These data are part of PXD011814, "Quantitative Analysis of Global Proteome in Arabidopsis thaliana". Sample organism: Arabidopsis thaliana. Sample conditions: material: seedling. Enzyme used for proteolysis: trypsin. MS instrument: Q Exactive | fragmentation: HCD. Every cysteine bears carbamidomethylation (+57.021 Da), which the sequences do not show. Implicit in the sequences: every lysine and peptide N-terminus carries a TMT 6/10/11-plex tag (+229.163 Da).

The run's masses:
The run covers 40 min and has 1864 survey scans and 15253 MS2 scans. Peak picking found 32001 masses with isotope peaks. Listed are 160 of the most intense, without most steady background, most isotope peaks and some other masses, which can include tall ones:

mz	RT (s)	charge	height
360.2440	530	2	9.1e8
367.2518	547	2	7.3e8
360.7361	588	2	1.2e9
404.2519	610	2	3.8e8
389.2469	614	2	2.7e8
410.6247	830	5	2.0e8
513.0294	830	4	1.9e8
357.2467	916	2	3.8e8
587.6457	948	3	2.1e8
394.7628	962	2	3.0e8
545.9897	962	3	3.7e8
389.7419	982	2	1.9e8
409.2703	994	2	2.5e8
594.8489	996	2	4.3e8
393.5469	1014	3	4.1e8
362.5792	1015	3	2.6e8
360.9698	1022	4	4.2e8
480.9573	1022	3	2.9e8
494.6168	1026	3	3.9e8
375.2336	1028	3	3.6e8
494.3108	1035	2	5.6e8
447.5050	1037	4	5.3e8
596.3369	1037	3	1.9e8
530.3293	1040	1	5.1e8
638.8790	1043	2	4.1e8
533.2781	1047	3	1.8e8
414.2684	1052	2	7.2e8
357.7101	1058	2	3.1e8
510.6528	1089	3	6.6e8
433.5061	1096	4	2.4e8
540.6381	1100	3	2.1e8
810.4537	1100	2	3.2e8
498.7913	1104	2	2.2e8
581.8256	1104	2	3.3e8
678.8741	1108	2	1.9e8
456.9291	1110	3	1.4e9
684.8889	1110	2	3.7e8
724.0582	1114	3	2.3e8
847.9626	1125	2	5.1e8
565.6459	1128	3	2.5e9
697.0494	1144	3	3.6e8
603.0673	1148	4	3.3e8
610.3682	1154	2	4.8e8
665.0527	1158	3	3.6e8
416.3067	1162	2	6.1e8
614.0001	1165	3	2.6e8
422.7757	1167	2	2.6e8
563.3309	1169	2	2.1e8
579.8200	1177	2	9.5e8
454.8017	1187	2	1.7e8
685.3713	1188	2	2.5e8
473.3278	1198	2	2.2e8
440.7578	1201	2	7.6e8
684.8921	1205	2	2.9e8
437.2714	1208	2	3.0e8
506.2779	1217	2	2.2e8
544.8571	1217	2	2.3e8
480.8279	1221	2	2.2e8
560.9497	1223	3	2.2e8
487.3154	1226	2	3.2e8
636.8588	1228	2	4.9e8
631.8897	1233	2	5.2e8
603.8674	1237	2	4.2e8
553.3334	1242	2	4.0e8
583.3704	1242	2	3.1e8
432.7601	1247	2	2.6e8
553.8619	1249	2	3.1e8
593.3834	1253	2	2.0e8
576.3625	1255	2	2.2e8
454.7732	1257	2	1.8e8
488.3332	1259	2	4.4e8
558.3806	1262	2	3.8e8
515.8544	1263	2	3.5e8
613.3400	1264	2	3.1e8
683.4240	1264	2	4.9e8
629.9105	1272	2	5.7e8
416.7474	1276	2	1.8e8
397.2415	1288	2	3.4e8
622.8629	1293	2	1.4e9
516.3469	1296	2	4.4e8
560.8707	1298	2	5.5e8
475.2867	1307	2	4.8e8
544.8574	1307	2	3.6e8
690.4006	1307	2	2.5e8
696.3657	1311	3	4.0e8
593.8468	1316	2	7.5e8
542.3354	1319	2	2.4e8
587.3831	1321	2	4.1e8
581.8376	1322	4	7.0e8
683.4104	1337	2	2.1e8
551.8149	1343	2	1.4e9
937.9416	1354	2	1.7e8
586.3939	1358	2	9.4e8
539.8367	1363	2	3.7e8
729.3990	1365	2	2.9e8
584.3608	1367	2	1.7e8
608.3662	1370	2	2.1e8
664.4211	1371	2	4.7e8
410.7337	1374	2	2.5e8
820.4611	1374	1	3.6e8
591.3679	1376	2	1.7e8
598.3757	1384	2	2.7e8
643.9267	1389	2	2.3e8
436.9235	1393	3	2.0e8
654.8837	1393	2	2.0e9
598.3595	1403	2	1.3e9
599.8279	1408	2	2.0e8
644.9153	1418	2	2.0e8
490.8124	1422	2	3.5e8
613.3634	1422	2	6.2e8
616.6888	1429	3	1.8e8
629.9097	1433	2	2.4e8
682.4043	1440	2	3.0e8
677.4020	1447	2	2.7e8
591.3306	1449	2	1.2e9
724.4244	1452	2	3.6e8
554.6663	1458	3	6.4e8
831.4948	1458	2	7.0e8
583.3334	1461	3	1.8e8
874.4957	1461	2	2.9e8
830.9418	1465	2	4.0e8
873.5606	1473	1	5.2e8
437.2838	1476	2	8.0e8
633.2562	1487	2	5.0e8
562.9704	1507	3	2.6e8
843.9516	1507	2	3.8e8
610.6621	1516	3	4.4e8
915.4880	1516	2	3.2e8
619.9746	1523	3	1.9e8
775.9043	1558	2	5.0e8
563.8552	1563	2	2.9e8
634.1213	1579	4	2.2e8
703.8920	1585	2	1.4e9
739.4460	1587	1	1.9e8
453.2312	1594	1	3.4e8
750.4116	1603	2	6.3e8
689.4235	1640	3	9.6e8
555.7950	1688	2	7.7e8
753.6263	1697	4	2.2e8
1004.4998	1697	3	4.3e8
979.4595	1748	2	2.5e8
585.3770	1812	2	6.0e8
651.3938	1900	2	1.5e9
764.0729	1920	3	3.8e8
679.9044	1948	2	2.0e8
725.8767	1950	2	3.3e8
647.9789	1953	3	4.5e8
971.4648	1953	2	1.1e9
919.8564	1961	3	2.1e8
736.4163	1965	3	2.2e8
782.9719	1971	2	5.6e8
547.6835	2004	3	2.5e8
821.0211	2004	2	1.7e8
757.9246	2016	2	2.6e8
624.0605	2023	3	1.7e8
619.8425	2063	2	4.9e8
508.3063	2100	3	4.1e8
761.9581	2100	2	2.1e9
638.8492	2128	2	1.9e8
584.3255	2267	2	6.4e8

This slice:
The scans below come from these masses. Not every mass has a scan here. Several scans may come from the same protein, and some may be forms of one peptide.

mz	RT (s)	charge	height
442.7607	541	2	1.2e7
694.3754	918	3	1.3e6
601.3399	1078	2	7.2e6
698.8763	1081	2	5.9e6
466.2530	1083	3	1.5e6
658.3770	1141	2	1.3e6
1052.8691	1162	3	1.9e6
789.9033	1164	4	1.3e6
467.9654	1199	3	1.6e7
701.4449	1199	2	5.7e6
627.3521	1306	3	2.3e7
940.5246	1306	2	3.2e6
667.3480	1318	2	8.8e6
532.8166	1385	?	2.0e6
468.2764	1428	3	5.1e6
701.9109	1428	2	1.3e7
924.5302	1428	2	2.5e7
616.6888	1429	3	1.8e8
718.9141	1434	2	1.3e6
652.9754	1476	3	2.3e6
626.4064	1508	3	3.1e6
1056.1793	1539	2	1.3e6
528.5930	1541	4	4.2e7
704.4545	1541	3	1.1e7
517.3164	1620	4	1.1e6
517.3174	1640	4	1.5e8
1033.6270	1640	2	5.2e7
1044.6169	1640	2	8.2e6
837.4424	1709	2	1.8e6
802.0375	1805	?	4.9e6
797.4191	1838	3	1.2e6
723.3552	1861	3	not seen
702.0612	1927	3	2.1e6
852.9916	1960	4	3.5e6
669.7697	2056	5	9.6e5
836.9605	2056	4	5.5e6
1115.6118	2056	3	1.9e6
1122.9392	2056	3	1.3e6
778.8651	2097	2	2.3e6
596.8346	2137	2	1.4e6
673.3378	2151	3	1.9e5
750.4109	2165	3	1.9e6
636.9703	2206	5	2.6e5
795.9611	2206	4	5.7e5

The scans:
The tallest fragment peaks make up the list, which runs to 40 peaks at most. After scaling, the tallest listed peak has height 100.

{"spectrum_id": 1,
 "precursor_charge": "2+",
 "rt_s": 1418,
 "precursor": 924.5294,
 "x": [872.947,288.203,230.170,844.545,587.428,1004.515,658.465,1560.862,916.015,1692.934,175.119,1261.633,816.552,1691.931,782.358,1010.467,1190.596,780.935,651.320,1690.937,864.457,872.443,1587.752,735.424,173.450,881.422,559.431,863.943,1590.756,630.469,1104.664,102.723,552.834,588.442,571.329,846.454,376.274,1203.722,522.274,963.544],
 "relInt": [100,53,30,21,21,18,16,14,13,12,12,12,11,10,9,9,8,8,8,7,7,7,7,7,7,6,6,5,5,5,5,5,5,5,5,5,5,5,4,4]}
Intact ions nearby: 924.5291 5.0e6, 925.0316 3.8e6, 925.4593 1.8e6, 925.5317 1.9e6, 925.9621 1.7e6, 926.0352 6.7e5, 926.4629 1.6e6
Rank 1: KAWPYVQNDLR (0.99)
Protein: Oxygen-evolving enhancer protein 3-1, chloroplastic (PSBQ1, Q9XFT3) (or a close relative)
Annotated peaks: 175.12 [y1], 288.20 [y2], 1004.52 [y8], 1190.60 [y9], 1261.63 [y10], 587.43 [b1], 658.47 [b2], 844.55 [b3], 1104.66 [b5], 552.83 [b5^2], 1203.72 [b6], 1560.86 [b9], 780.94 [b9^2], 559.43 [a1], 630.47 [a2], 816.55 [a3], 916.02 [precursor-17^2], 230.17 [whole tag]

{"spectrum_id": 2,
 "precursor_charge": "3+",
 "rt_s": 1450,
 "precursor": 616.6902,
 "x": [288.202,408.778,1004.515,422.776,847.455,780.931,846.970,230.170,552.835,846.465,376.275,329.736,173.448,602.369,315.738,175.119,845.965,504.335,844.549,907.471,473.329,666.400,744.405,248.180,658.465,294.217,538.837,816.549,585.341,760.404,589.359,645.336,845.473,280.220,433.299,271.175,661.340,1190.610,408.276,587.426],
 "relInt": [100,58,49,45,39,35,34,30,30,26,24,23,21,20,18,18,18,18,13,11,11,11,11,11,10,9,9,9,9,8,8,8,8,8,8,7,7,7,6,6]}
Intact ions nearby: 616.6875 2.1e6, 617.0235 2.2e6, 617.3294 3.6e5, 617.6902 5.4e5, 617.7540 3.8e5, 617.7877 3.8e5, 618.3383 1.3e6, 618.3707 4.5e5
Same neutral mass as scan 1, in a different charge state. The peaks in common include scan 1's b2, b3, b5^2, b9^2, y1, y2, y8 and y9.
Rank 1: KAWPYVQNDLR (0.99)
Protein: Oxygen-evolving enhancer protein 3-1, chloroplastic (PSBQ1, Q9XFT3) (or a close relative)
Annotated peaks: 175.12 [y1], 288.20 [y2], 645.34 [y5], 744.41 [y6], 907.47 [y7], 1004.52 [y8], 1190.61 [y9], 587.43 [b1], 294.22 [b1^2], 658.47 [b2], 329.74 [b2^2], 844.55 [b3], 422.78 [b3^2], 552.84 [b5^2], 602.37 [b6^2], 666.40 [b7^2], 780.93 [b9^2], 271.18 [y2-17], 816.55 [a3], 230.17 [whole tag]

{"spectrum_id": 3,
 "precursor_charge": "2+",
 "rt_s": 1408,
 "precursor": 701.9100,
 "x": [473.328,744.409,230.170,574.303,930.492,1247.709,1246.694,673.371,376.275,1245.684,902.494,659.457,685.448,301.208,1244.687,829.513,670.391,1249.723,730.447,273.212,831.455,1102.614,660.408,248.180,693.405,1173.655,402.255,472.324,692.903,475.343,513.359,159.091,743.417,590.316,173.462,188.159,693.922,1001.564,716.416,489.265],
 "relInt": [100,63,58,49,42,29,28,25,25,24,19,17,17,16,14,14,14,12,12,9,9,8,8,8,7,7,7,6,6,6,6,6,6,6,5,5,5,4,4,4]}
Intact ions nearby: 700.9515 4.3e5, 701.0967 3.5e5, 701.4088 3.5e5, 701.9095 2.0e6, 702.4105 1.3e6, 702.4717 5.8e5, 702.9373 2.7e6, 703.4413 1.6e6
Rank 1: ATGDVAWPK (0.99)
Protein: hypothetical protein (At1g21670, A0A178WNC1)
Annotated peaks: 376.28 [y1], 473.33 [y2], 730.45 [y4], 829.51 [y5], 1001.56 [y7], 1102.61 [y8], 301.21 [b1], 402.26 [b2], 574.30 [b4], 673.37 [b5], 744.41 [b6], 930.49 [b7], 273.21 [a1], 716.42 [a6], 902.49 [a7], 692.90 [precursor-18^2], 159.09 [immonium W], 230.17 [whole tag], 693.41 [precursor-18^2 iso1]

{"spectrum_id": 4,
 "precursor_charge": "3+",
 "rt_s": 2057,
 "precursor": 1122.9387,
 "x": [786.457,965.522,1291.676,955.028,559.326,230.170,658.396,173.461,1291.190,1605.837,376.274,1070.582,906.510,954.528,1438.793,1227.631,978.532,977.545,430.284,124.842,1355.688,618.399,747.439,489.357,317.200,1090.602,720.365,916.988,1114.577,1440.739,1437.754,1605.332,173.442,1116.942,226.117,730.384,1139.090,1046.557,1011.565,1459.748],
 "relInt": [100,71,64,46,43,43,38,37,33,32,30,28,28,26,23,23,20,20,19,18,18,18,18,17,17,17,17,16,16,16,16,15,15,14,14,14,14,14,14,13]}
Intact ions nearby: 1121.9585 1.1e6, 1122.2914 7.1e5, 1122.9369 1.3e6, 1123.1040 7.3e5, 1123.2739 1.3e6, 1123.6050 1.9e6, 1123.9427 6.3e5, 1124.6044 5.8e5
Rank 1: unknown

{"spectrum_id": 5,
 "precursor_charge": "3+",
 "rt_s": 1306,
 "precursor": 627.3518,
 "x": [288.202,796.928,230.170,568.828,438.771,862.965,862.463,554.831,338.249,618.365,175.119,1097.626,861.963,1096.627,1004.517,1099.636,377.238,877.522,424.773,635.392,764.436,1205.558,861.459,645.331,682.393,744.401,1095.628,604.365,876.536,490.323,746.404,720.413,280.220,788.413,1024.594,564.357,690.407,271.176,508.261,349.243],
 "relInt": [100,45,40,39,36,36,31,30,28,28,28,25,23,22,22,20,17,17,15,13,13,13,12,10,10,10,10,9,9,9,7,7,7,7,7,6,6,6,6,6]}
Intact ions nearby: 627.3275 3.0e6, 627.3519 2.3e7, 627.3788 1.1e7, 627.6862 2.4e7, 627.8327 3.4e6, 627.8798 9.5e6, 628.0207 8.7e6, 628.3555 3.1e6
Relative to scan 2, the neutral mass is about 31.98 Da heavier. The peaks in common include scan 2's y1, y2, y5, y6 and y8. Shifted by that mass, divided by the ion's charge: that scan's b3 to 876.54, b3^2 to 438.77, b5^2 to 568.83, b6^2 to 618.37, b7^2 to 682.39.
Rank 1: KAW[Dioxidation]PYVQNDLR (0.90)
Protein: Oxygen-evolving enhancer protein 3-1, chloroplastic (PSBQ1, Q9XFT3) (or a close relative)
Annotated peaks: 175.12 [y1], 288.20 [y2], 645.33 [y5], 744.40 [y6], 1004.52 [y8], 876.54 [b3], 438.77 [b3^2], 568.83 [b5^2], 618.37 [b6^2], 682.39 [b7^2], 796.93 [b9^2], 271.18 [y2-17], 1205.56 [y9-17], 788.41 [b9-17^2], 230.17 [whole tag]

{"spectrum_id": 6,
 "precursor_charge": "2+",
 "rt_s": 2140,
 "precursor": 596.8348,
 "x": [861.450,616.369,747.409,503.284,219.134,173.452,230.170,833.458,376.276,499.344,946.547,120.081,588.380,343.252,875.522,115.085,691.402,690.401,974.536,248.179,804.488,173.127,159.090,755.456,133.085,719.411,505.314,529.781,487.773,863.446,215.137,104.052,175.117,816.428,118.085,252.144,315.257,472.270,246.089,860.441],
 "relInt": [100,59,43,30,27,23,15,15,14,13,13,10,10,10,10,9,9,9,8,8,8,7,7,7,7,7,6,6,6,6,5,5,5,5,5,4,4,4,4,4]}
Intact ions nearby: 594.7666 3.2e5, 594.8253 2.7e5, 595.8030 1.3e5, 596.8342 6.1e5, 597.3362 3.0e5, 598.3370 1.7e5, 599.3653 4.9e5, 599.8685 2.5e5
Rank 1: ICLMNITV (0.99)
Protein: 16S rRNA processing protein RimM family (At5g46420, Q9FHG3)
Annotated peaks: 118.09 [y1], 219.13 [y2], 343.25 [b1], 503.28 [b2], 616.37 [b3], 747.41 [b4], 861.45 [b5], 974.54 [b6], 315.26 [a1], 719.41 [a4], 833.46 [a5], 215.14 [int. IT], 246.09 [int. MN], 104.05 [immonium M], 230.17 [whole tag]

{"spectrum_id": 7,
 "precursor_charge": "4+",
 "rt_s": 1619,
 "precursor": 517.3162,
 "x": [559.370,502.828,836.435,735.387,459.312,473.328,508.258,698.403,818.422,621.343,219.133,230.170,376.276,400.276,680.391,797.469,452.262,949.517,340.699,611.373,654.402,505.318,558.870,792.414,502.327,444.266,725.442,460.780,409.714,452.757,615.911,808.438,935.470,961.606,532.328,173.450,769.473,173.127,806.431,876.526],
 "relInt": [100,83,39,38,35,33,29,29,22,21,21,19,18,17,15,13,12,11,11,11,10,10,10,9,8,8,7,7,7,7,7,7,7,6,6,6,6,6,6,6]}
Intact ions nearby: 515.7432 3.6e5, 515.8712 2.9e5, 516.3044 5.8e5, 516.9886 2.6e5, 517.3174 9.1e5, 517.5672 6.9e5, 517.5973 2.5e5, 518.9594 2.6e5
Rank 1: YDLNTIISSKPK (0.99)
Protein: Oxygen-evolving enhancer protein 3-1, chloroplastic (PSBQ1, Q9XFT3)
Annotated peaks: 376.28 [y1], 473.33 [y2], 459.31 [y4^2], 502.83 [y5^2], 559.37 [y6^2], 615.91 [y7^2], 508.26 [b2], 621.34 [b3], 735.39 [b4], 836.44 [b5], 949.52 [b6], 797.47 [b10^2], 818.42 [b5-18], 808.44 [a5], 532.33 [int. SSK], 230.17 [whole tag]

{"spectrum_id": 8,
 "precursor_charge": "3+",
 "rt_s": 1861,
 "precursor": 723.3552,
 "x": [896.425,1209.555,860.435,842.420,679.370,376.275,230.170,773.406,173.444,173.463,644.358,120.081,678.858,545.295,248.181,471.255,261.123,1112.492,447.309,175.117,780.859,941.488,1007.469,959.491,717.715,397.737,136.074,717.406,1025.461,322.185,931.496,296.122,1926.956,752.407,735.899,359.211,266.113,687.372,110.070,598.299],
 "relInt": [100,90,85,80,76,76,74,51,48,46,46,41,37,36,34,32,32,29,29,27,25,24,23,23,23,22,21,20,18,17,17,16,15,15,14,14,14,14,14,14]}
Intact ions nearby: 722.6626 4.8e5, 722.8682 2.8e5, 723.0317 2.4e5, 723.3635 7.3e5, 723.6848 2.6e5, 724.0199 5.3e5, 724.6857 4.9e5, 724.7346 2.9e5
Rank 1: EWVESVPSEPNSFEFR (0.99)
Protein: 16S rRNA processing protein RimM family (At5g46420, Q9FHG3)
Annotated peaks: 175.12 [y1], 322.19 [y2], 598.30 [y4], 896.43 [y7], 1025.46 [y8], 1112.49 [y9], 1209.56 [y10], 359.21 [b1], 545.30 [b2], 644.36 [b3], 773.41 [b4], 860.44 [b5], 959.49 [b6], 1007.47 [y8-18], 842.42 [b5-18], 941.49 [b6-18], 120.08 [immonium F], 230.17 [whole tag]

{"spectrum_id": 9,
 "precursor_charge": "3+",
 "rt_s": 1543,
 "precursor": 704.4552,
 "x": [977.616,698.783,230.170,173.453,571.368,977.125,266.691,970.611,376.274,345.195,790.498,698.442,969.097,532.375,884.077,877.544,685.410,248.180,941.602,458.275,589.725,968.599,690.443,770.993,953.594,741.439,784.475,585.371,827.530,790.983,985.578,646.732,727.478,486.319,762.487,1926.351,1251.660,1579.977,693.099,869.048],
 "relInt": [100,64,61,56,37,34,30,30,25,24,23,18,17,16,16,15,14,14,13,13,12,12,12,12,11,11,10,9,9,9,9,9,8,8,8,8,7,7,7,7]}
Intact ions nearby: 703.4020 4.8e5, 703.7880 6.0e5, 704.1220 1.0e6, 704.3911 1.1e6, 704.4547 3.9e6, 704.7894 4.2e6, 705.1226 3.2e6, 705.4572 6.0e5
Rank 1: DIINVKPLIDRK (0.99)
Protein: Oxygen-evolving enhancer protein 3-1, chloroplastic (PSBQ1, Q9XFT3)
Annotated peaks: 376.27 [y1], 532.38 [y2], 266.69 [y2^2], 970.61 [y6], 770.99 [y9^2], 827.53 [y10^2], 884.08 [y11^2], 589.73 [y11^3], 345.20 [b1], 458.28 [b2], 571.37 [b3], 685.41 [b4], 784.48 [b5], 1579.98 [b10], 790.50 [b10^2], 953.59 [y6-17], 762.49 [y9-17^2], 698.44 [precursor-18^3], 698.78 [precursor-17^3], 230.17 [whole tag]

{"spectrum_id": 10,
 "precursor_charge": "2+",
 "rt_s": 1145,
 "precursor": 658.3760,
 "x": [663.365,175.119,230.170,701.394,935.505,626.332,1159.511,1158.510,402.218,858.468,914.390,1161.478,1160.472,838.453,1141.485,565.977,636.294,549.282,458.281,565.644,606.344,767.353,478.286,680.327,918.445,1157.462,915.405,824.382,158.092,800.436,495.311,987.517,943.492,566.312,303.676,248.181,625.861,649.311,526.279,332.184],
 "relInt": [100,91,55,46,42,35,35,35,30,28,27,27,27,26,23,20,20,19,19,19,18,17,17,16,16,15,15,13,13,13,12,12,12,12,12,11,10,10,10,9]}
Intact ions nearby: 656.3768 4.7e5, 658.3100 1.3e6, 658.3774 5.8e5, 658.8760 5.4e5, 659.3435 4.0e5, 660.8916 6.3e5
Rank 1: VEPASSIVER (0.90)
Protein: Ferredoxin-dependent glutamate synthase 2, chloroplastic (GLU2, Q9T0P4)
Annotated peaks: 175.12 [y1], 858.47 [y8], 987.52 [y9], 458.28 [b2], 800.44 [b6], 158.09 [y1-17], 230.17 [whole tag]

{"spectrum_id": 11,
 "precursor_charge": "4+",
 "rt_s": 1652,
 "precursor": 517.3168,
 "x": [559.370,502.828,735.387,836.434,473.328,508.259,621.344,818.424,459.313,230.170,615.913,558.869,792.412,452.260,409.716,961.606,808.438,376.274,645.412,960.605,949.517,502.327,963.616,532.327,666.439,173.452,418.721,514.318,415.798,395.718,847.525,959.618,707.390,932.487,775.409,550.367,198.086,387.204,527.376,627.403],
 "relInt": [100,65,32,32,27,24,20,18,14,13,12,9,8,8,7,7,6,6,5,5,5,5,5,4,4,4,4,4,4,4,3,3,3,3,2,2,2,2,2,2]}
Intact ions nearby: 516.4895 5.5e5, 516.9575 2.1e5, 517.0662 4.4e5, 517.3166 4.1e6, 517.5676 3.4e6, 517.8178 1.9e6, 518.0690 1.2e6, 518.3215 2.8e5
The same precursor as scan 7. Shared peaks include scan 7's b5, b6, y1, y2, y4^2, y5^2, y6^2 and y7^2.
Rank 1: YDLNTIISSKPK (0.99)
Protein: Oxygen-evolving enhancer protein 3-1, chloroplastic (PSBQ1, Q9XFT3)
Annotated peaks: 376.27 [y1], 473.33 [y2], 415.80 [y3^2], 459.31 [y4^2], 502.83 [y5^2], 559.37 [y6^2], 615.91 [y7^2], 666.44 [y8^2], 508.26 [b2], 621.34 [b3], 735.39 [b4], 836.43 [b5], 949.52 [b6], 550.37 [y6-18^2], 818.42 [b5-18], 932.49 [b6-17], 707.39 [a4], 808.44 [a5], 514.32 [int. SSK-18], 532.33 [int. SSK], 645.41 [int. ISSK], 230.17 [whole tag]

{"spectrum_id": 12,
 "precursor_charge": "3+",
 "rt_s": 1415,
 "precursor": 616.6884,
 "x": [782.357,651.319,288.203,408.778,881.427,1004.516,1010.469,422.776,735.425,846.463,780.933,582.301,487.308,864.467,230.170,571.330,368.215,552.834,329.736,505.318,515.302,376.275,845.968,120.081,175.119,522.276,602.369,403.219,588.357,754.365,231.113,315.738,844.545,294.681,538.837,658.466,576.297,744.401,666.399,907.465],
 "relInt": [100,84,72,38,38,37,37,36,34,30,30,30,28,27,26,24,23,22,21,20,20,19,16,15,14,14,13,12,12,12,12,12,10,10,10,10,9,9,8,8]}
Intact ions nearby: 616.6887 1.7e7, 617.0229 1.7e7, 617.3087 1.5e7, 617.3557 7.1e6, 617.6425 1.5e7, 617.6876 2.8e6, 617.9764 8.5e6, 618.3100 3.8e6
The same neutral mass as scan 1, in a different charge state and at about the same time. Recurring here: that scan's b2, b3, b5^2, b9^2, y1, y2 and y8.
Rank 1: KAWPYVQNDLR (0.99)
Protein: Oxygen-evolving enhancer protein 3-1, chloroplastic (PSBQ1, Q9XFT3) (or a close relative)
Annotated peaks: 175.12 [y1], 288.20 [y2], 744.40 [y6], 907.47 [y7], 1004.52 [y8], 658.47 [b2], 329.74 [b2^2], 844.55 [b3], 422.78 [b3^2], 552.83 [b5^2], 602.37 [b6^2], 666.40 [b7^2], 780.93 [b9^2], 230.17 [whole tag]

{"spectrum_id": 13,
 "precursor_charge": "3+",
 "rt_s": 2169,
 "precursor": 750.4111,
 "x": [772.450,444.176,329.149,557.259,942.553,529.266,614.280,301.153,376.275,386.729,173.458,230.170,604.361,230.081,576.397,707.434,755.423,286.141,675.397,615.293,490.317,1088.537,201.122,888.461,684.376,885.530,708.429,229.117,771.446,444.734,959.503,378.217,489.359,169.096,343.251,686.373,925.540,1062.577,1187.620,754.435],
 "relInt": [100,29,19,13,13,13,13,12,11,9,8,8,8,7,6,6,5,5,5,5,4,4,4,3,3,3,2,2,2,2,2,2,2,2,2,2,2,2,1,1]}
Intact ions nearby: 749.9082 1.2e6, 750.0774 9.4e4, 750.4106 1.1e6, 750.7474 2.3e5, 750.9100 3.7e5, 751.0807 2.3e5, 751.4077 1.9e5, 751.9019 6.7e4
Rank 1: LPDEFGAEVNQLMSIK (0.90)
Protein: Iron-sulfur cluster assembly SufBD family protein ABCI8, chloroplastic (ABCI8, Q9ZS97)
Annotated peaks: 376.28 [y1], 489.36 [y2], 576.40 [y3], 707.43 [y4], 343.25 [b1], 684.38 [b4], 888.46 [b6], 959.50 [b7], 1088.54 [b8], 1187.62 [b9], 230.17 [whole tag]

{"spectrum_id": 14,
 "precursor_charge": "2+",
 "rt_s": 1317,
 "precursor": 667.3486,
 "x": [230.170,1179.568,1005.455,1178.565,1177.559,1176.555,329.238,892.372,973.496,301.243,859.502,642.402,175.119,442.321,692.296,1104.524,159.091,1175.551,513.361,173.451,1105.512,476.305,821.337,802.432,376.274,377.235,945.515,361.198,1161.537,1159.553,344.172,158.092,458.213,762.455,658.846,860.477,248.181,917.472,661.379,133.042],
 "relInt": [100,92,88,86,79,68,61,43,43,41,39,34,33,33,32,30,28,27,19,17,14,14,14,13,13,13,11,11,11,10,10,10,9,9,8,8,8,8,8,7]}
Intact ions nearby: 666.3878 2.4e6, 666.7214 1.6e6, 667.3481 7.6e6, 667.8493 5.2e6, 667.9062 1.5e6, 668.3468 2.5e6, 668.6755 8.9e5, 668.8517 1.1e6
Rank 1: VIAECGNWR (0.99)
Protein: NAD(P)H-quinone oxidoreductase subunit N, chloroplastic (ndhN, Q9LVM2)
Annotated peaks: 175.12 [y1], 361.20 [y2], 692.30 [y5], 821.34 [y6], 892.37 [y7], 1005.46 [y8], 329.24 [b1], 442.32 [b2], 513.36 [b3], 642.40 [b4], 802.43 [b5], 973.50 [b7], 158.09 [y1-17], 344.17 [y2-17], 458.21 [y3-17], 301.24 [a1], 133.04 [immonium C(cam)], 159.09 [immonium W], 230.17 [whole tag]

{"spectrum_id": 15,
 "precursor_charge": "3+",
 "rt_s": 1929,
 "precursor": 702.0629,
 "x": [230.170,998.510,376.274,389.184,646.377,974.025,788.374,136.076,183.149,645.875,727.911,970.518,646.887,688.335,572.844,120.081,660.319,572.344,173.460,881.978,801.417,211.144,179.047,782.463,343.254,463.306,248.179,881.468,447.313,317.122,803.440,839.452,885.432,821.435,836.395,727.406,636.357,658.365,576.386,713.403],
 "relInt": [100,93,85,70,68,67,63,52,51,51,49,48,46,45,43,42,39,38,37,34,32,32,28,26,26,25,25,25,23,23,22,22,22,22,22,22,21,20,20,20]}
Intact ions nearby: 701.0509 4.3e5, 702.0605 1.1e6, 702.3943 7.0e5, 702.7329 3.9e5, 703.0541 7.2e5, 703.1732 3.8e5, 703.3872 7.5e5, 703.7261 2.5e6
Rank 1: MVSHEGFIRQNISK (0.30) or IYYLPLSEEQVAAK, carrying a sodium ion in place of a proton (+21.982 Da) at an undetermined site (0.25)
More than one peptide fits the precursor and some of the fragments.
Annotated peaks (top candidate): 376.27 [y1], 463.31 [y2], 576.39 [y3], 646.38 [y9^2], 821.44 [b12^2], 120.08 [immonium F], 230.17 [whole tag]

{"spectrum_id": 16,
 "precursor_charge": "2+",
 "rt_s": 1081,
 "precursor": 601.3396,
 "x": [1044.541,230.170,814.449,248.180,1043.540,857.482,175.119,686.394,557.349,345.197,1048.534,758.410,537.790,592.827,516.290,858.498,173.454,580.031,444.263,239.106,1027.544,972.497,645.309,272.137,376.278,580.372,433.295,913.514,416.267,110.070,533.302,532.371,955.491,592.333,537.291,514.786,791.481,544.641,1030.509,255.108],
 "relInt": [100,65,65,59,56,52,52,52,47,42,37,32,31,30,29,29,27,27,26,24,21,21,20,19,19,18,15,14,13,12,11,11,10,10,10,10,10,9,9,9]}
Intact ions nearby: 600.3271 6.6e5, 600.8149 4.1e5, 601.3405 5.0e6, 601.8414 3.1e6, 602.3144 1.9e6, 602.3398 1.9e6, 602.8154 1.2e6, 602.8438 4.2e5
Rank 1: DVIEQVNR (0.99)
Protein: ATPase GET3A (GET3A, Q949M9)
Annotated peaks: 175.12 [y1], 516.29 [y4], 758.41 [y6], 857.48 [y7], 345.20 [b1], 444.26 [b2], 557.35 [b3], 686.39 [b4], 814.45 [b5], 913.51 [b6], 1027.54 [b7], 272.14 [y2-17], 416.27 [a2], 592.33 [precursor-18^2], 592.83 [precursor-17^2], 230.17 [whole tag]

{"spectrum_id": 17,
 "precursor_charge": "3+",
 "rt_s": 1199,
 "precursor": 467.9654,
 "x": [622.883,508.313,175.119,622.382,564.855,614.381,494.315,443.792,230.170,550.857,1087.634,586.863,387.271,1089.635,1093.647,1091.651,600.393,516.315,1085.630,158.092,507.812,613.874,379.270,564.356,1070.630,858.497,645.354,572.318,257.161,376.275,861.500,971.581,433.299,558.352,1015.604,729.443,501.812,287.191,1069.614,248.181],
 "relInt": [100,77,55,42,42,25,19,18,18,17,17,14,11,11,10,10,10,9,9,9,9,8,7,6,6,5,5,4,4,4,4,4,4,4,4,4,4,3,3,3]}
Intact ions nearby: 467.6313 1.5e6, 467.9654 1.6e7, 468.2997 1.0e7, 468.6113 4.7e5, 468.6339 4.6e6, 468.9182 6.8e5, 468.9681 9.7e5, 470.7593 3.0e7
Rank 1: GLKEELVR (0.99)
Protein: SAP domain-containing protein (AXX17_At4g45060, A0A178V0X9)
Annotated peaks: 175.12 [y1], 387.27 [y3], 516.32 [y4], 645.35 [y5], 501.81 [y6^2], 558.35 [y7^2], 287.19 [b1], 379.27 [b3^2], 443.79 [b4^2], 508.31 [b5^2], 564.86 [b6^2], 158.09 [y1-17], 257.16 [y2-17], 600.39 [int. LKE], 230.17 [whole tag]

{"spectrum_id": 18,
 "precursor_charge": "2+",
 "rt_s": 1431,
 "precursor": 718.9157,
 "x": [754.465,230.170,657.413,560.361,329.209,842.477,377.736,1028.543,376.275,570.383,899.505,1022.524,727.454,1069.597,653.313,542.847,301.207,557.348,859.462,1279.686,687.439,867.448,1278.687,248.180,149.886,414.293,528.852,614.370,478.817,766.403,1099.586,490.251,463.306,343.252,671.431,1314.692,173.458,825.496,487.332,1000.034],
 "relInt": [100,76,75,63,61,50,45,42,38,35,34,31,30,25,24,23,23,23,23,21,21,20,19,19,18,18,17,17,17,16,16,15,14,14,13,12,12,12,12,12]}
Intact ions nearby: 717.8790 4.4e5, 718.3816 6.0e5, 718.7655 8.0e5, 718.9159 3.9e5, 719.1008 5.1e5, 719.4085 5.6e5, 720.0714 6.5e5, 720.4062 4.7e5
Rank 1: EMYITPPK (0.90)
Protein: 16S rRNA processing protein RimM family (At5g46420, Q9FHG3)
Annotated peaks: 376.28 [y1], 570.38 [y3], 671.43 [y4], 490.25 [b2], 653.31 [b3], 766.40 [b4], 867.45 [b5], 230.17 [whole tag]

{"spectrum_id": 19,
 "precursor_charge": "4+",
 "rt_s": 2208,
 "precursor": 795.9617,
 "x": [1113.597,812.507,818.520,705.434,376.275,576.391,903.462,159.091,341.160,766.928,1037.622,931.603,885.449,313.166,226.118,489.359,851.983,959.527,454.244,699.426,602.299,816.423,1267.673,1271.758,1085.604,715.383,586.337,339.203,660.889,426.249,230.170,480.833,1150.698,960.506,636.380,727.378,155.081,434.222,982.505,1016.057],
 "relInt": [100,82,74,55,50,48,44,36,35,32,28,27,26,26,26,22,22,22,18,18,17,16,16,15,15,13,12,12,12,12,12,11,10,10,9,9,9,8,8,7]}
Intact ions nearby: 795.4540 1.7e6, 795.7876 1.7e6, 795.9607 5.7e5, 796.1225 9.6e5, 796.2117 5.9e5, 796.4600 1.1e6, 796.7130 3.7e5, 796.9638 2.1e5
Rank 1: LQDILPQIISQLGPDNMDNLKK (0.98)
Protein: Basic transcription factor 3 (BTF3, Q9SMW7)
Annotated peaks: 376.28 [y1], 480.83 [y4^2], 660.89 [y7^2], 766.93 [y9^2], 851.98 [y11^2], 959.53 [y13^2], 1016.06 [y14^2], 586.34 [b3], 699.43 [b4], 812.51 [b5], 1037.62 [b7], 1150.70 [b8], 339.20 [int. LPQ], 230.17 [whole tag]
Probable co-eluting peptide: QEDLTSPLPGWIIESLK/3 at m/z 795.45, with 489.36 [y2], 576.39 [y3], 602.30 [b3], 705.43 [y4], 715.38 [b4], 818.52 [y5], 903.46 [b6], 931.60 [y6], 1113.60 [b8], 1267.67 [b10], 1271.76 [y9]

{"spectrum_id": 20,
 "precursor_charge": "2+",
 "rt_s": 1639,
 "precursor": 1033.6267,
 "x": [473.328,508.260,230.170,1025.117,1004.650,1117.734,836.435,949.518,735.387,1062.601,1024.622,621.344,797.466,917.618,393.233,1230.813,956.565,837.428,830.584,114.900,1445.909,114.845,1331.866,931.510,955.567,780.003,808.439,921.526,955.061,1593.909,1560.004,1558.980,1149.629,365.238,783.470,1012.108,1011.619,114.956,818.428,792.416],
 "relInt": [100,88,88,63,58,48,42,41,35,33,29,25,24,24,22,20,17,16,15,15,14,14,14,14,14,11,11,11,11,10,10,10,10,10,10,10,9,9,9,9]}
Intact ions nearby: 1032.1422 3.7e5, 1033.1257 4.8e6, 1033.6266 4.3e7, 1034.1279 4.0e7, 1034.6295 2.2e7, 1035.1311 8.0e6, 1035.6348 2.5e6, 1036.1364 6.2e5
Same neutral mass as scan 11, in a different charge state and at about the same time. Recurring here: scan 11's b2, b3, b4, b5, b6 and y2.
Rank 1: YDLNTIISSKPK (0.99)
Protein: Oxygen-evolving enhancer protein 3-1, chloroplastic (PSBQ1, Q9XFT3)
Annotated peaks: 473.33 [y2], 830.58 [y3], 917.62 [y4], 1004.65 [y5], 1117.73 [y6], 1230.81 [y7], 1331.87 [y8], 1445.91 [y9], 1558.98 [y10], 780.00 [y10^2], 393.23 [b1], 508.26 [b2], 621.34 [b3], 735.39 [b4], 836.44 [b5], 949.52 [b6], 1062.60 [b7], 1149.63 [b8], 797.47 [b10^2], 818.43 [b5-18], 931.51 [b6-18], 365.24 [a1], 808.44 [a5], 921.53 [a6], 1024.62 [precursor-18^2], 1025.12 [precursor-17^2], 230.17 [whole tag]

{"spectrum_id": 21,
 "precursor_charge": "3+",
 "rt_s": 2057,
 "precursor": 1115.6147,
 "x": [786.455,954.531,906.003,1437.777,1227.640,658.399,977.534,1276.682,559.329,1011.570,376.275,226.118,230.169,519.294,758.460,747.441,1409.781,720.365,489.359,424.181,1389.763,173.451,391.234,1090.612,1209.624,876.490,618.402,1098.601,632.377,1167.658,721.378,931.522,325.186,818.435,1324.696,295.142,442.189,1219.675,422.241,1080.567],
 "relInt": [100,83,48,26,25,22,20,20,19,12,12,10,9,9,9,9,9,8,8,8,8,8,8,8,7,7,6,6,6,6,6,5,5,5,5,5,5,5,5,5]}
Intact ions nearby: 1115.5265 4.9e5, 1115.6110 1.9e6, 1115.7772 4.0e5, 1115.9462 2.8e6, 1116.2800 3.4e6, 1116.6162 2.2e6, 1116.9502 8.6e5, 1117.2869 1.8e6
Rank 1: SLEVQPQSEPLPPPVQLGEITEEELK (0.99)
Protein: Membrane steroid-binding protein 2 (MSBP2, Q9M2Z4)
Annotated peaks: 376.28 [y1], 489.36 [y2], 618.40 [y3], 747.44 [y4], 876.49 [y5], 977.53 [y6], 1090.61 [y7], 1219.68 [y8], 1276.68 [y9], 1389.76 [y10], 906.00 [y14^2], 954.53 [y15^2], 559.33 [b3], 658.40 [b4], 786.46 [b5], 1011.57 [b7], 1098.60 [b8], 1227.64 [b9], 1324.70 [b10], 1437.78 [b11], 1209.62 [b9-18], 758.46 [a5], 1409.78 [a11], 226.12 [int. QP], 325.19 [int. VQP], 391.23 [int. PPPV], 422.24 [int. PPVQ], 519.29 [int. PPPVQ], 632.38 [int. PPPVQL], 230.17 [whole tag]

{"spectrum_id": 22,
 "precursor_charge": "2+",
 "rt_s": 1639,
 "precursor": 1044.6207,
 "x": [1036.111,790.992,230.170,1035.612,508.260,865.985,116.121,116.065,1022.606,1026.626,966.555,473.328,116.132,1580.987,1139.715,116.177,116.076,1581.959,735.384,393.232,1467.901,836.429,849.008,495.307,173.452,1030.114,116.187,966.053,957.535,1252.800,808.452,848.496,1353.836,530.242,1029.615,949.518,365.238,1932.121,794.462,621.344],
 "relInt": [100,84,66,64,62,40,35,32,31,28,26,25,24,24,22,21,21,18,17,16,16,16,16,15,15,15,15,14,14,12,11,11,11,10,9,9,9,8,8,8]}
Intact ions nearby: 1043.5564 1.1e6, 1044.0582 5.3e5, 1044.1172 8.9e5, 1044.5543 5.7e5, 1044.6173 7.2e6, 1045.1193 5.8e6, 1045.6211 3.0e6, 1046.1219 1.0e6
Rank 1: no peptide assigned

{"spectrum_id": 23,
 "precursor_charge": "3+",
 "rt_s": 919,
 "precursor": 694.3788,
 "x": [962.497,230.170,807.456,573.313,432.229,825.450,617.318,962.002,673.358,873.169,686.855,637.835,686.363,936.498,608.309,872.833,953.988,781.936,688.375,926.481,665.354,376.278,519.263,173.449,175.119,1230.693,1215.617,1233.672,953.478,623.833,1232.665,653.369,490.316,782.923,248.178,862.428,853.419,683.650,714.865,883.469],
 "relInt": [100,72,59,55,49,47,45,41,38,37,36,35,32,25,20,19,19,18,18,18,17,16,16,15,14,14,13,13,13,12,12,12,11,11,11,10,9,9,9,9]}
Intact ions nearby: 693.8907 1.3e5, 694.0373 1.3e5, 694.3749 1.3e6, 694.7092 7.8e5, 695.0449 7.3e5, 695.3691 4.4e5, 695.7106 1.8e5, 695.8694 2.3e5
Rank 1: SDSPGKDEPGYNK (0.90)
Protein: RPM1-interacting protein 4 (RIN4) family protein (At2g04410, F4IV84)
Annotated peaks: 376.28 [y1], 490.32 [y2], 653.37 [y3], 807.46 [y5], 936.50 [y6], 781.94 [y10^2], 825.45 [y11^2], 432.23 [b2], 519.26 [b3], 573.31 [b7^2], 637.84 [b8^2], 686.36 [b9^2], 714.87 [b10^2], 853.42 [b12^2], 688.38 [precursor-18^3], 230.17 [whole tag]

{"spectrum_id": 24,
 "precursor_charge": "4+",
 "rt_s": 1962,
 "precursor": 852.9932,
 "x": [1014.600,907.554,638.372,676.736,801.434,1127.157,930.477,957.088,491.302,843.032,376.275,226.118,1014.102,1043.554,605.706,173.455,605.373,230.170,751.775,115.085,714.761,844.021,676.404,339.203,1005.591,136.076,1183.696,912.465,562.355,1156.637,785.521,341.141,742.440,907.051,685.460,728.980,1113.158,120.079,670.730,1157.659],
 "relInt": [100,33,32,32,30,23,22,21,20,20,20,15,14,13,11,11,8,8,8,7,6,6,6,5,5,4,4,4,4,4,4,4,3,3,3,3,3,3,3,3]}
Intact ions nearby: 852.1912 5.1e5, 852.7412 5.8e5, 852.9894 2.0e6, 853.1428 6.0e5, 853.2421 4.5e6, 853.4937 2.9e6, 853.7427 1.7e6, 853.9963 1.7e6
Rank 1: KKPTLNSLDEVDPQLLEYFDK (0.99)
Protein: Iron-sulfur cluster assembly SufBD family protein ABCI8, chloroplastic (ABCI8, Q9ZS97)
Annotated peaks: 376.28 [y1], 491.30 [y2], 638.37 [y3], 801.43 [y4], 930.48 [y5], 1043.55 [y6], 1156.64 [y7], 685.46 [b6^2], 728.98 [b7^2], 785.52 [b8^2], 843.03 [b9^2], 562.36 [b9^3], 907.55 [b10^2], 605.37 [b10^3], 957.09 [b11^2], 1014.60 [b12^2], 676.74 [b12^3], 1127.16 [b14^2], 751.78 [b14^3], 1183.70 [b15^2], 912.47 [y5-18], 1005.59 [b12-18^2], 226.12 [int. PQ], 339.20 [int. PQL], 120.08 [immonium F], 136.08 [immonium Y], 230.17 [whole tag], 605.71 [b10^3 iso1]

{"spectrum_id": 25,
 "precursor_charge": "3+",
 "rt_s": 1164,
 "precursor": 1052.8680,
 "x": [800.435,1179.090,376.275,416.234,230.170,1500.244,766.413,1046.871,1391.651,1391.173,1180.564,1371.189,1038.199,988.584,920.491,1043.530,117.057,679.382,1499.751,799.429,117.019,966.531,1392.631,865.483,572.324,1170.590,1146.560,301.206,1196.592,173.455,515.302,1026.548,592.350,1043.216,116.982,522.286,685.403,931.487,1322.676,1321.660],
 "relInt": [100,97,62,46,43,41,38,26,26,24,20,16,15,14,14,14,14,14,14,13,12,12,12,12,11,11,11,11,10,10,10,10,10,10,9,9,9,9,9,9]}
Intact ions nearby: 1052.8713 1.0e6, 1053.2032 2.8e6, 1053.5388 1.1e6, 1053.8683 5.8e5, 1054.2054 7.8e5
Rank 1: ADVGIDSRPIGASESSSSGTSTVSSTDK (0.99)
Protein: Iron-sulfur cluster assembly SufBD family protein ABCI8, chloroplastic (ABCI8, Q9ZS97)
Annotated peaks: 376.28 [y1], 592.35 [y3], 679.38 [y4], 766.41 [y5], 865.48 [y6], 966.53 [y7], 1179.09 [y22^2], 1321.66 [y25^2], 1371.19 [y26^2], 301.21 [b1], 416.23 [b2], 515.30 [b3], 572.32 [b4], 685.40 [b5], 800.44 [b6], 522.29 [b8^2], 799.43 [b14^2], 1146.56 [b22^2], 1391.17 [b27^2], 1026.55 [b8-17], 1046.87 [precursor-18^3], 230.17 [whole tag]

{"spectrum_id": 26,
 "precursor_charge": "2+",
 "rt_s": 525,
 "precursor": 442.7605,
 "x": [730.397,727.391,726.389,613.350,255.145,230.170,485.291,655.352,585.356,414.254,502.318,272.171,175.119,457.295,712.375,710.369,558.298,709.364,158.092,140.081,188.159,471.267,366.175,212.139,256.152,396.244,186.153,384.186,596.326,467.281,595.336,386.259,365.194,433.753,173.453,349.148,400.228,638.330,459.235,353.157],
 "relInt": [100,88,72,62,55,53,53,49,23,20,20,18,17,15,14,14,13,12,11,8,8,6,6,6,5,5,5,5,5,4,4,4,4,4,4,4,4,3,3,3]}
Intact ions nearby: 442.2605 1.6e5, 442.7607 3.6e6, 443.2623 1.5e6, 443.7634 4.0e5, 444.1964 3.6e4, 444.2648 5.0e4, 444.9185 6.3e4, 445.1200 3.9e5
Rank 1: SPAGAPR (0.20) or SPAGPAR (0.05)
Two adjacent residues could be the other way round.
Annotated peaks (top candidate): 175.12 [y1], 272.17 [y2], 400.23 [y4], 471.27 [y5], 414.25 [b2], 485.29 [b3], 613.35 [b5], 158.09 [y1-17], 255.15 [y2-17], 396.24 [b2-18], 467.28 [b3-18], 595.34 [b5-18], 386.26 [a2], 457.30 [a3], 585.36 [a5], 433.75 [precursor-18^2], 230.17 [whole tag]

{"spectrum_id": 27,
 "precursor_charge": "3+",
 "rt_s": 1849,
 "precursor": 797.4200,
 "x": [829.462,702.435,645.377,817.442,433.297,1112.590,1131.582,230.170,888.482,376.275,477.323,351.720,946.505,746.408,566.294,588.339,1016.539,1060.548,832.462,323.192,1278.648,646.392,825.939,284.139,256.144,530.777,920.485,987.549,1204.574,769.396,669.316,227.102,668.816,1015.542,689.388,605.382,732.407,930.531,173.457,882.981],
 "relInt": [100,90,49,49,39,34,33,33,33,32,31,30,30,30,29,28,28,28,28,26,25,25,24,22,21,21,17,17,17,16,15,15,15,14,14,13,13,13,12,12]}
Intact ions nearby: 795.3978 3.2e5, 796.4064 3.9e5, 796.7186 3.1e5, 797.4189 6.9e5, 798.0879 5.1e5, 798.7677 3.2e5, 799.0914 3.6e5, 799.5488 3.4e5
Rank 1: LTTTGENNAFPWPSPDGK (0.99)
Protein: hypothetical protein (At1g21670, A0A178WNC1)
Annotated peaks: 376.28 [y1], 433.30 [y2], 645.38 [y4], 323.19 [y4^2], 732.41 [y5], 829.46 [y6], 1015.54 [y7], 1112.59 [y8], 646.39 [b4], 832.46 [b6], 946.51 [b7], 1060.55 [b8], 1131.58 [b9], 1278.65 [b10], 256.14 [int. PW-28], 284.14 [int. PW], 230.17 [whole tag]

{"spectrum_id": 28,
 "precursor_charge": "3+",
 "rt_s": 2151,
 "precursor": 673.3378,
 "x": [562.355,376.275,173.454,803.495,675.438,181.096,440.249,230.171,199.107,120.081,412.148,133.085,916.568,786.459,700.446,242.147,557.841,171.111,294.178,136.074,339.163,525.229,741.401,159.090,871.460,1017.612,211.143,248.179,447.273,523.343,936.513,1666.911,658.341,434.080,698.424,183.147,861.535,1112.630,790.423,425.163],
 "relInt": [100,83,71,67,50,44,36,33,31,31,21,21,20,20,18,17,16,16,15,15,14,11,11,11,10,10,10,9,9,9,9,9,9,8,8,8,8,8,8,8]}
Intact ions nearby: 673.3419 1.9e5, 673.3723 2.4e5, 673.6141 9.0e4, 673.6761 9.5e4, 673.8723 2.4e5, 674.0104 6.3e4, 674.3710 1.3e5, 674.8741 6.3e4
Rank 1: no confident match

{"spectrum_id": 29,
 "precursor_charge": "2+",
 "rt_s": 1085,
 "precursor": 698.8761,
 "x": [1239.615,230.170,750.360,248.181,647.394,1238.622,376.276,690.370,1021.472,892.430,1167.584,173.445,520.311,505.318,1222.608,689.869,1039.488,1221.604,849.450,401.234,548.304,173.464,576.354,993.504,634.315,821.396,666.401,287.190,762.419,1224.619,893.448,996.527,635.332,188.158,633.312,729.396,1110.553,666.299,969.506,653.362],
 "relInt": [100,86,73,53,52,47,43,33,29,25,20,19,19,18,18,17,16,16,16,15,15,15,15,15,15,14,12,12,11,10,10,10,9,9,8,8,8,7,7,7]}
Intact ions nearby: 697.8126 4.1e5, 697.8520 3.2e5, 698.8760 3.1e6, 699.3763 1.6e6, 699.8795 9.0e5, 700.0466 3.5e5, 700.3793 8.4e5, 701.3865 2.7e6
Rank 1: GNFSDAAEK (0.99)
Protein: Outer envelope protein 61 (OEP61, B7ZWR6)
Annotated peaks: 376.28 [y1], 505.32 [y2], 576.35 [y3], 647.39 [y4], 762.42 [y5], 849.45 [y6], 996.53 [y7], 1110.55 [y8], 287.19 [b1], 401.23 [b2], 548.30 [b3], 635.33 [b4], 750.36 [b5], 821.40 [b6], 892.43 [b7], 1021.47 [b8], 520.31 [a3], 689.87 [precursor-18^2], 690.37 [precursor-17^2], 230.17 [whole tag]

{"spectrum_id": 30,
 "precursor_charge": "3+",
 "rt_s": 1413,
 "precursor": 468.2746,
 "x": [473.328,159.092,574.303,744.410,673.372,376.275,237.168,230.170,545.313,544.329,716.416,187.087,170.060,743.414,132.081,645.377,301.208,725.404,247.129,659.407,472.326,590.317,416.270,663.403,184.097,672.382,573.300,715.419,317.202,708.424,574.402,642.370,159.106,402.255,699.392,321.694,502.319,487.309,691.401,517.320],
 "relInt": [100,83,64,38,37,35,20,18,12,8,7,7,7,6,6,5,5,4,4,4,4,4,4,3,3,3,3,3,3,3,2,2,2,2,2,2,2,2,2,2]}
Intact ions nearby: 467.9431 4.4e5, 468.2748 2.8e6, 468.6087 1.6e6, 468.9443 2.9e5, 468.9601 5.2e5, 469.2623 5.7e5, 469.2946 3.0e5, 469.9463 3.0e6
Same neutral mass as scan 3, at another charge and at about the same time. Shared peaks include scan 3's b1, b2, b4, b5, b6, y1 and y2.
Rank 1: ATGDVAWPK (0.99)
Protein: hypothetical protein (At1g21670, A0A178WNC1)
Annotated peaks: 376.28 [y1], 473.33 [y2], 237.17 [y2^2], 659.41 [y3], 301.21 [b1], 402.26 [b2], 574.30 [b4], 673.37 [b5], 744.41 [b6], 321.69 [y3-17^2], 645.38 [a5], 716.42 [a6], 159.09 [immonium W], 230.17 [whole tag]

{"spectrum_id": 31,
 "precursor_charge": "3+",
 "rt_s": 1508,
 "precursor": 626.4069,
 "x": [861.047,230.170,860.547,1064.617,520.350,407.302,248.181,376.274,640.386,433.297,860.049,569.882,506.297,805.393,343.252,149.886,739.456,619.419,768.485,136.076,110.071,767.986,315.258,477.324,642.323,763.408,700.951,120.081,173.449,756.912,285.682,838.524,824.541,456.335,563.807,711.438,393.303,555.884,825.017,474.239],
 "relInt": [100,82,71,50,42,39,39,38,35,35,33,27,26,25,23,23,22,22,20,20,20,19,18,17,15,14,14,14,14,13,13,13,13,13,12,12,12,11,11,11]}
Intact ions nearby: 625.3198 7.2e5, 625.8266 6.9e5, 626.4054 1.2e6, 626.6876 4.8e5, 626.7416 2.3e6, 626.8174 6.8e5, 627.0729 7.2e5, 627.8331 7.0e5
Rank 1: ILKPEVVYTK (0.99)
Protein: Inactive protein RESTRICTED TEV MOVEMENT 2 (RTM2, D5K211)
Annotated peaks: 376.27 [y1], 477.32 [y2], 640.39 [y3], 739.46 [y4], 838.52 [y5], 1064.62 [y7], 711.44 [y8^2], 767.99 [y9^2], 343.25 [b1], 456.34 [b2], 407.30 [b3^2], 520.35 [b5^2], 569.88 [b6^2], 619.42 [b7^2], 700.95 [b8^2], 315.26 [a1], 136.08 [immonium Y], 230.17 [whole tag], 768.49 [y9^2 iso1]

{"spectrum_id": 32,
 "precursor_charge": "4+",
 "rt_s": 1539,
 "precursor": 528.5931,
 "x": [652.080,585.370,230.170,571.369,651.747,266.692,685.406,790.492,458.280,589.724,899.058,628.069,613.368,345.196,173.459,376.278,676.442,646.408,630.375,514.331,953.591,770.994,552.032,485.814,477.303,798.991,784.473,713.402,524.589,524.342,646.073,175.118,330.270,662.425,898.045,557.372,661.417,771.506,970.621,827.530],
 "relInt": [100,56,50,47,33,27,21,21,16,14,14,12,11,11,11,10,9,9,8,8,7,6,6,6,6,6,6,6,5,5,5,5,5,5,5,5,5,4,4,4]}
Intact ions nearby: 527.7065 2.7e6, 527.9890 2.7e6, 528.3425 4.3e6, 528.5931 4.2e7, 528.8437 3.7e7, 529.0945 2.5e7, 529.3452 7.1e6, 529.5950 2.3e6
The same neutral mass as scan 9, in a different charge state and at about the same time. Recurring here: that scan's b5, b10^2, y1, y2^2, y6, y9^2, y10^2 and y11^3.
Rank 1: DIINVKPLIDRK (0.99)
Protein: Oxygen-evolving enhancer protein 3-1, chloroplastic (PSBQ1, Q9XFT3)
Annotated peaks: 376.28 [y1], 266.69 [y2^2], 970.62 [y6], 485.81 [y6^2], 770.99 [y9^2], 514.33 [y9^3], 827.53 [y10^2], 552.03 [y10^3], 589.72 [y11^3], 345.20 [b1], 458.28 [b2], 571.37 [b3], 685.41 [b4], 784.47 [b5], 676.44 [b8^2], 790.49 [b10^2], 630.38 [y3-17], 953.59 [y6-17], 477.30 [y6-17^2], 524.34 [precursor-17^4], 230.17 [whole tag], 524.59 [precursor-17^4 iso1]

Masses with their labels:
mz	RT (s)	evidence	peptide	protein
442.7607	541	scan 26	SPAGAPR (only a guess)	-
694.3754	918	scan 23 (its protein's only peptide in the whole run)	SDSPGKDEPGYNK	RPM1-interacting protein 4 (RIN4) family protein (F4IV84) (rests on one peptide)
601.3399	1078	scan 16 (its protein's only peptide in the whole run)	DVIEQVNR	GET3A (rests on one peptide)
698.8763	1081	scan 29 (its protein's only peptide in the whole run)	GNFSDAAEK	OEP61 (rests on one peptide)
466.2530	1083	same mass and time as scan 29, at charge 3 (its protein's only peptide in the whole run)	GNFSDAAEK	OEP61 (rests on one peptide)
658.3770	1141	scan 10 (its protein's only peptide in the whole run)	VEPASSIVER	GLU2 (rests on one peptide)
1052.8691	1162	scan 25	ADVGIDSRPIGASESSSSGTSTVSSTDK	ABCI8
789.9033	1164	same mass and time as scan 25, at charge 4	ADVGIDSRPIGASESSSSGTSTVSSTDK	ABCI8
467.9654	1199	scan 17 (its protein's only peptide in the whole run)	GLKEELVR	SAP domain-containing protein (A0A178V0X9) (rests on one peptide)
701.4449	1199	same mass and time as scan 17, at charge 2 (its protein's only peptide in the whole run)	GLKEELVR	SAP domain-containing protein (A0A178V0X9) (rests on one peptide)
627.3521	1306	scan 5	KAW[Dioxidation]PYVQNDLR	PSBQ1 (or a close relative)
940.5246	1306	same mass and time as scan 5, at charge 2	KAW[Dioxidation]PYVQNDLR	PSBQ1 (or a close relative)
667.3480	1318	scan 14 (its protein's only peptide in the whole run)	VIAECGNWR	ndhN (rests on one peptide)
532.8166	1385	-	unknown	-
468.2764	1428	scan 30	ATGDVAWPK	hypothetical protein (A0A178WNC1)
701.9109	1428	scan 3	ATGDVAWPK	hypothetical protein (A0A178WNC1)
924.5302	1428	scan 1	KAWPYVQNDLR	PSBQ1 (or a close relative)
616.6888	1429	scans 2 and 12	KAWPYVQNDLR	PSBQ1 (or a close relative)
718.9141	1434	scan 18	EMYITPPK	16S rRNA processing protein RimM family (Q9FHG3)
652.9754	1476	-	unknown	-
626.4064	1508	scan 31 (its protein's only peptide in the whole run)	ILKPEVVYTK	RTM2 (rests on one peptide)
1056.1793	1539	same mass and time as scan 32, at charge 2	DIINVKPLIDRK	PSBQ1
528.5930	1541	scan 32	DIINVKPLIDRK	PSBQ1
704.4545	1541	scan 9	DIINVKPLIDRK	PSBQ1
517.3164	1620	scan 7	YDLNTIISSKPK	PSBQ1
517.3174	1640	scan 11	YDLNTIISSKPK	PSBQ1
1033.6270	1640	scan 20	YDLNTIISSKPK	PSBQ1
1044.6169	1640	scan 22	unknown	-
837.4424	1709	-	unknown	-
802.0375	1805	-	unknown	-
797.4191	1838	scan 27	LTTTGENNAFPWPSPDGK	hypothetical protein (A0A178WNC1)
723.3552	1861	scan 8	EWVESVPSEPNSFEFR	16S rRNA processing protein RimM family (Q9FHG3)
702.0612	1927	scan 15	MVSHEGFIRQNISK (only a guess)	-
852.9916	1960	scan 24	KKPTLNSLDEVDPQLLEYFDK	ABCI8
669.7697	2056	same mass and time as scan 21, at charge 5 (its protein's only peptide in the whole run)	SLEVQPQSEPLPPPVQLGEITEEELK	MSBP2 (rests on one peptide)
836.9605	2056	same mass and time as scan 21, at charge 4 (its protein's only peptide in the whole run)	SLEVQPQSEPLPPPVQLGEITEEELK	MSBP2 (rests on one peptide)
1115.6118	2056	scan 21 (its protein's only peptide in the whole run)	SLEVQPQSEPLPPPVQLGEITEEELK	MSBP2 (rests on one peptide)
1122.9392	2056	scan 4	unknown	-
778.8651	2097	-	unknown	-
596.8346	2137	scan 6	ICLMNITV	16S rRNA processing protein RimM family (Q9FHG3)
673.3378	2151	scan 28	unknown	-
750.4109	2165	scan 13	LPDEFGAEVNQLMSIK	ABCI8
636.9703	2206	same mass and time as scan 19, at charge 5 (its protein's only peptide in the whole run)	LQDILPQIISQLGPDNMDNLKK	BTF3 (rests on one peptide)
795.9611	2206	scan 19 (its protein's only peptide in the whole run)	LQDILPQIISQLGPDNMDNLKK	BTF3 (rests on one peptide)

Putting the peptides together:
- Scans 1, 2, 5, 7, 9, 11, 12, 20 and 32: 3 peptides of Oxygen-evolving enhancer protein 3-1, chloroplastic (PSBQ1, Q9XFT3). These scans cover residues 133-154 and 162-173 of its 224 residues. 1 of the peptides could also come from a close relative.
- Scans 3, 27 and 30: 2 peptides of hypothetical protein (At1g21670, A0A178WNC1). These scans cover residues 485-502 and 658-666 of its 703 residues.
- Scans 6, 8 and 18: 3 peptides of 16S rRNA processing protein RimM family (At5g46420, Q9FHG3). These scans cover residues 253-260, 615-630 and 646-653 of its 653 residues.
- Scans 13, 24 and 25: 3 peptides of Iron-sulfur cluster assembly SufBD family protein ABCI8, chloroplastic (ABCI8, Q9ZS97). These scans cover residues 53-80, 167-187 and 536-551 of its 557 residues.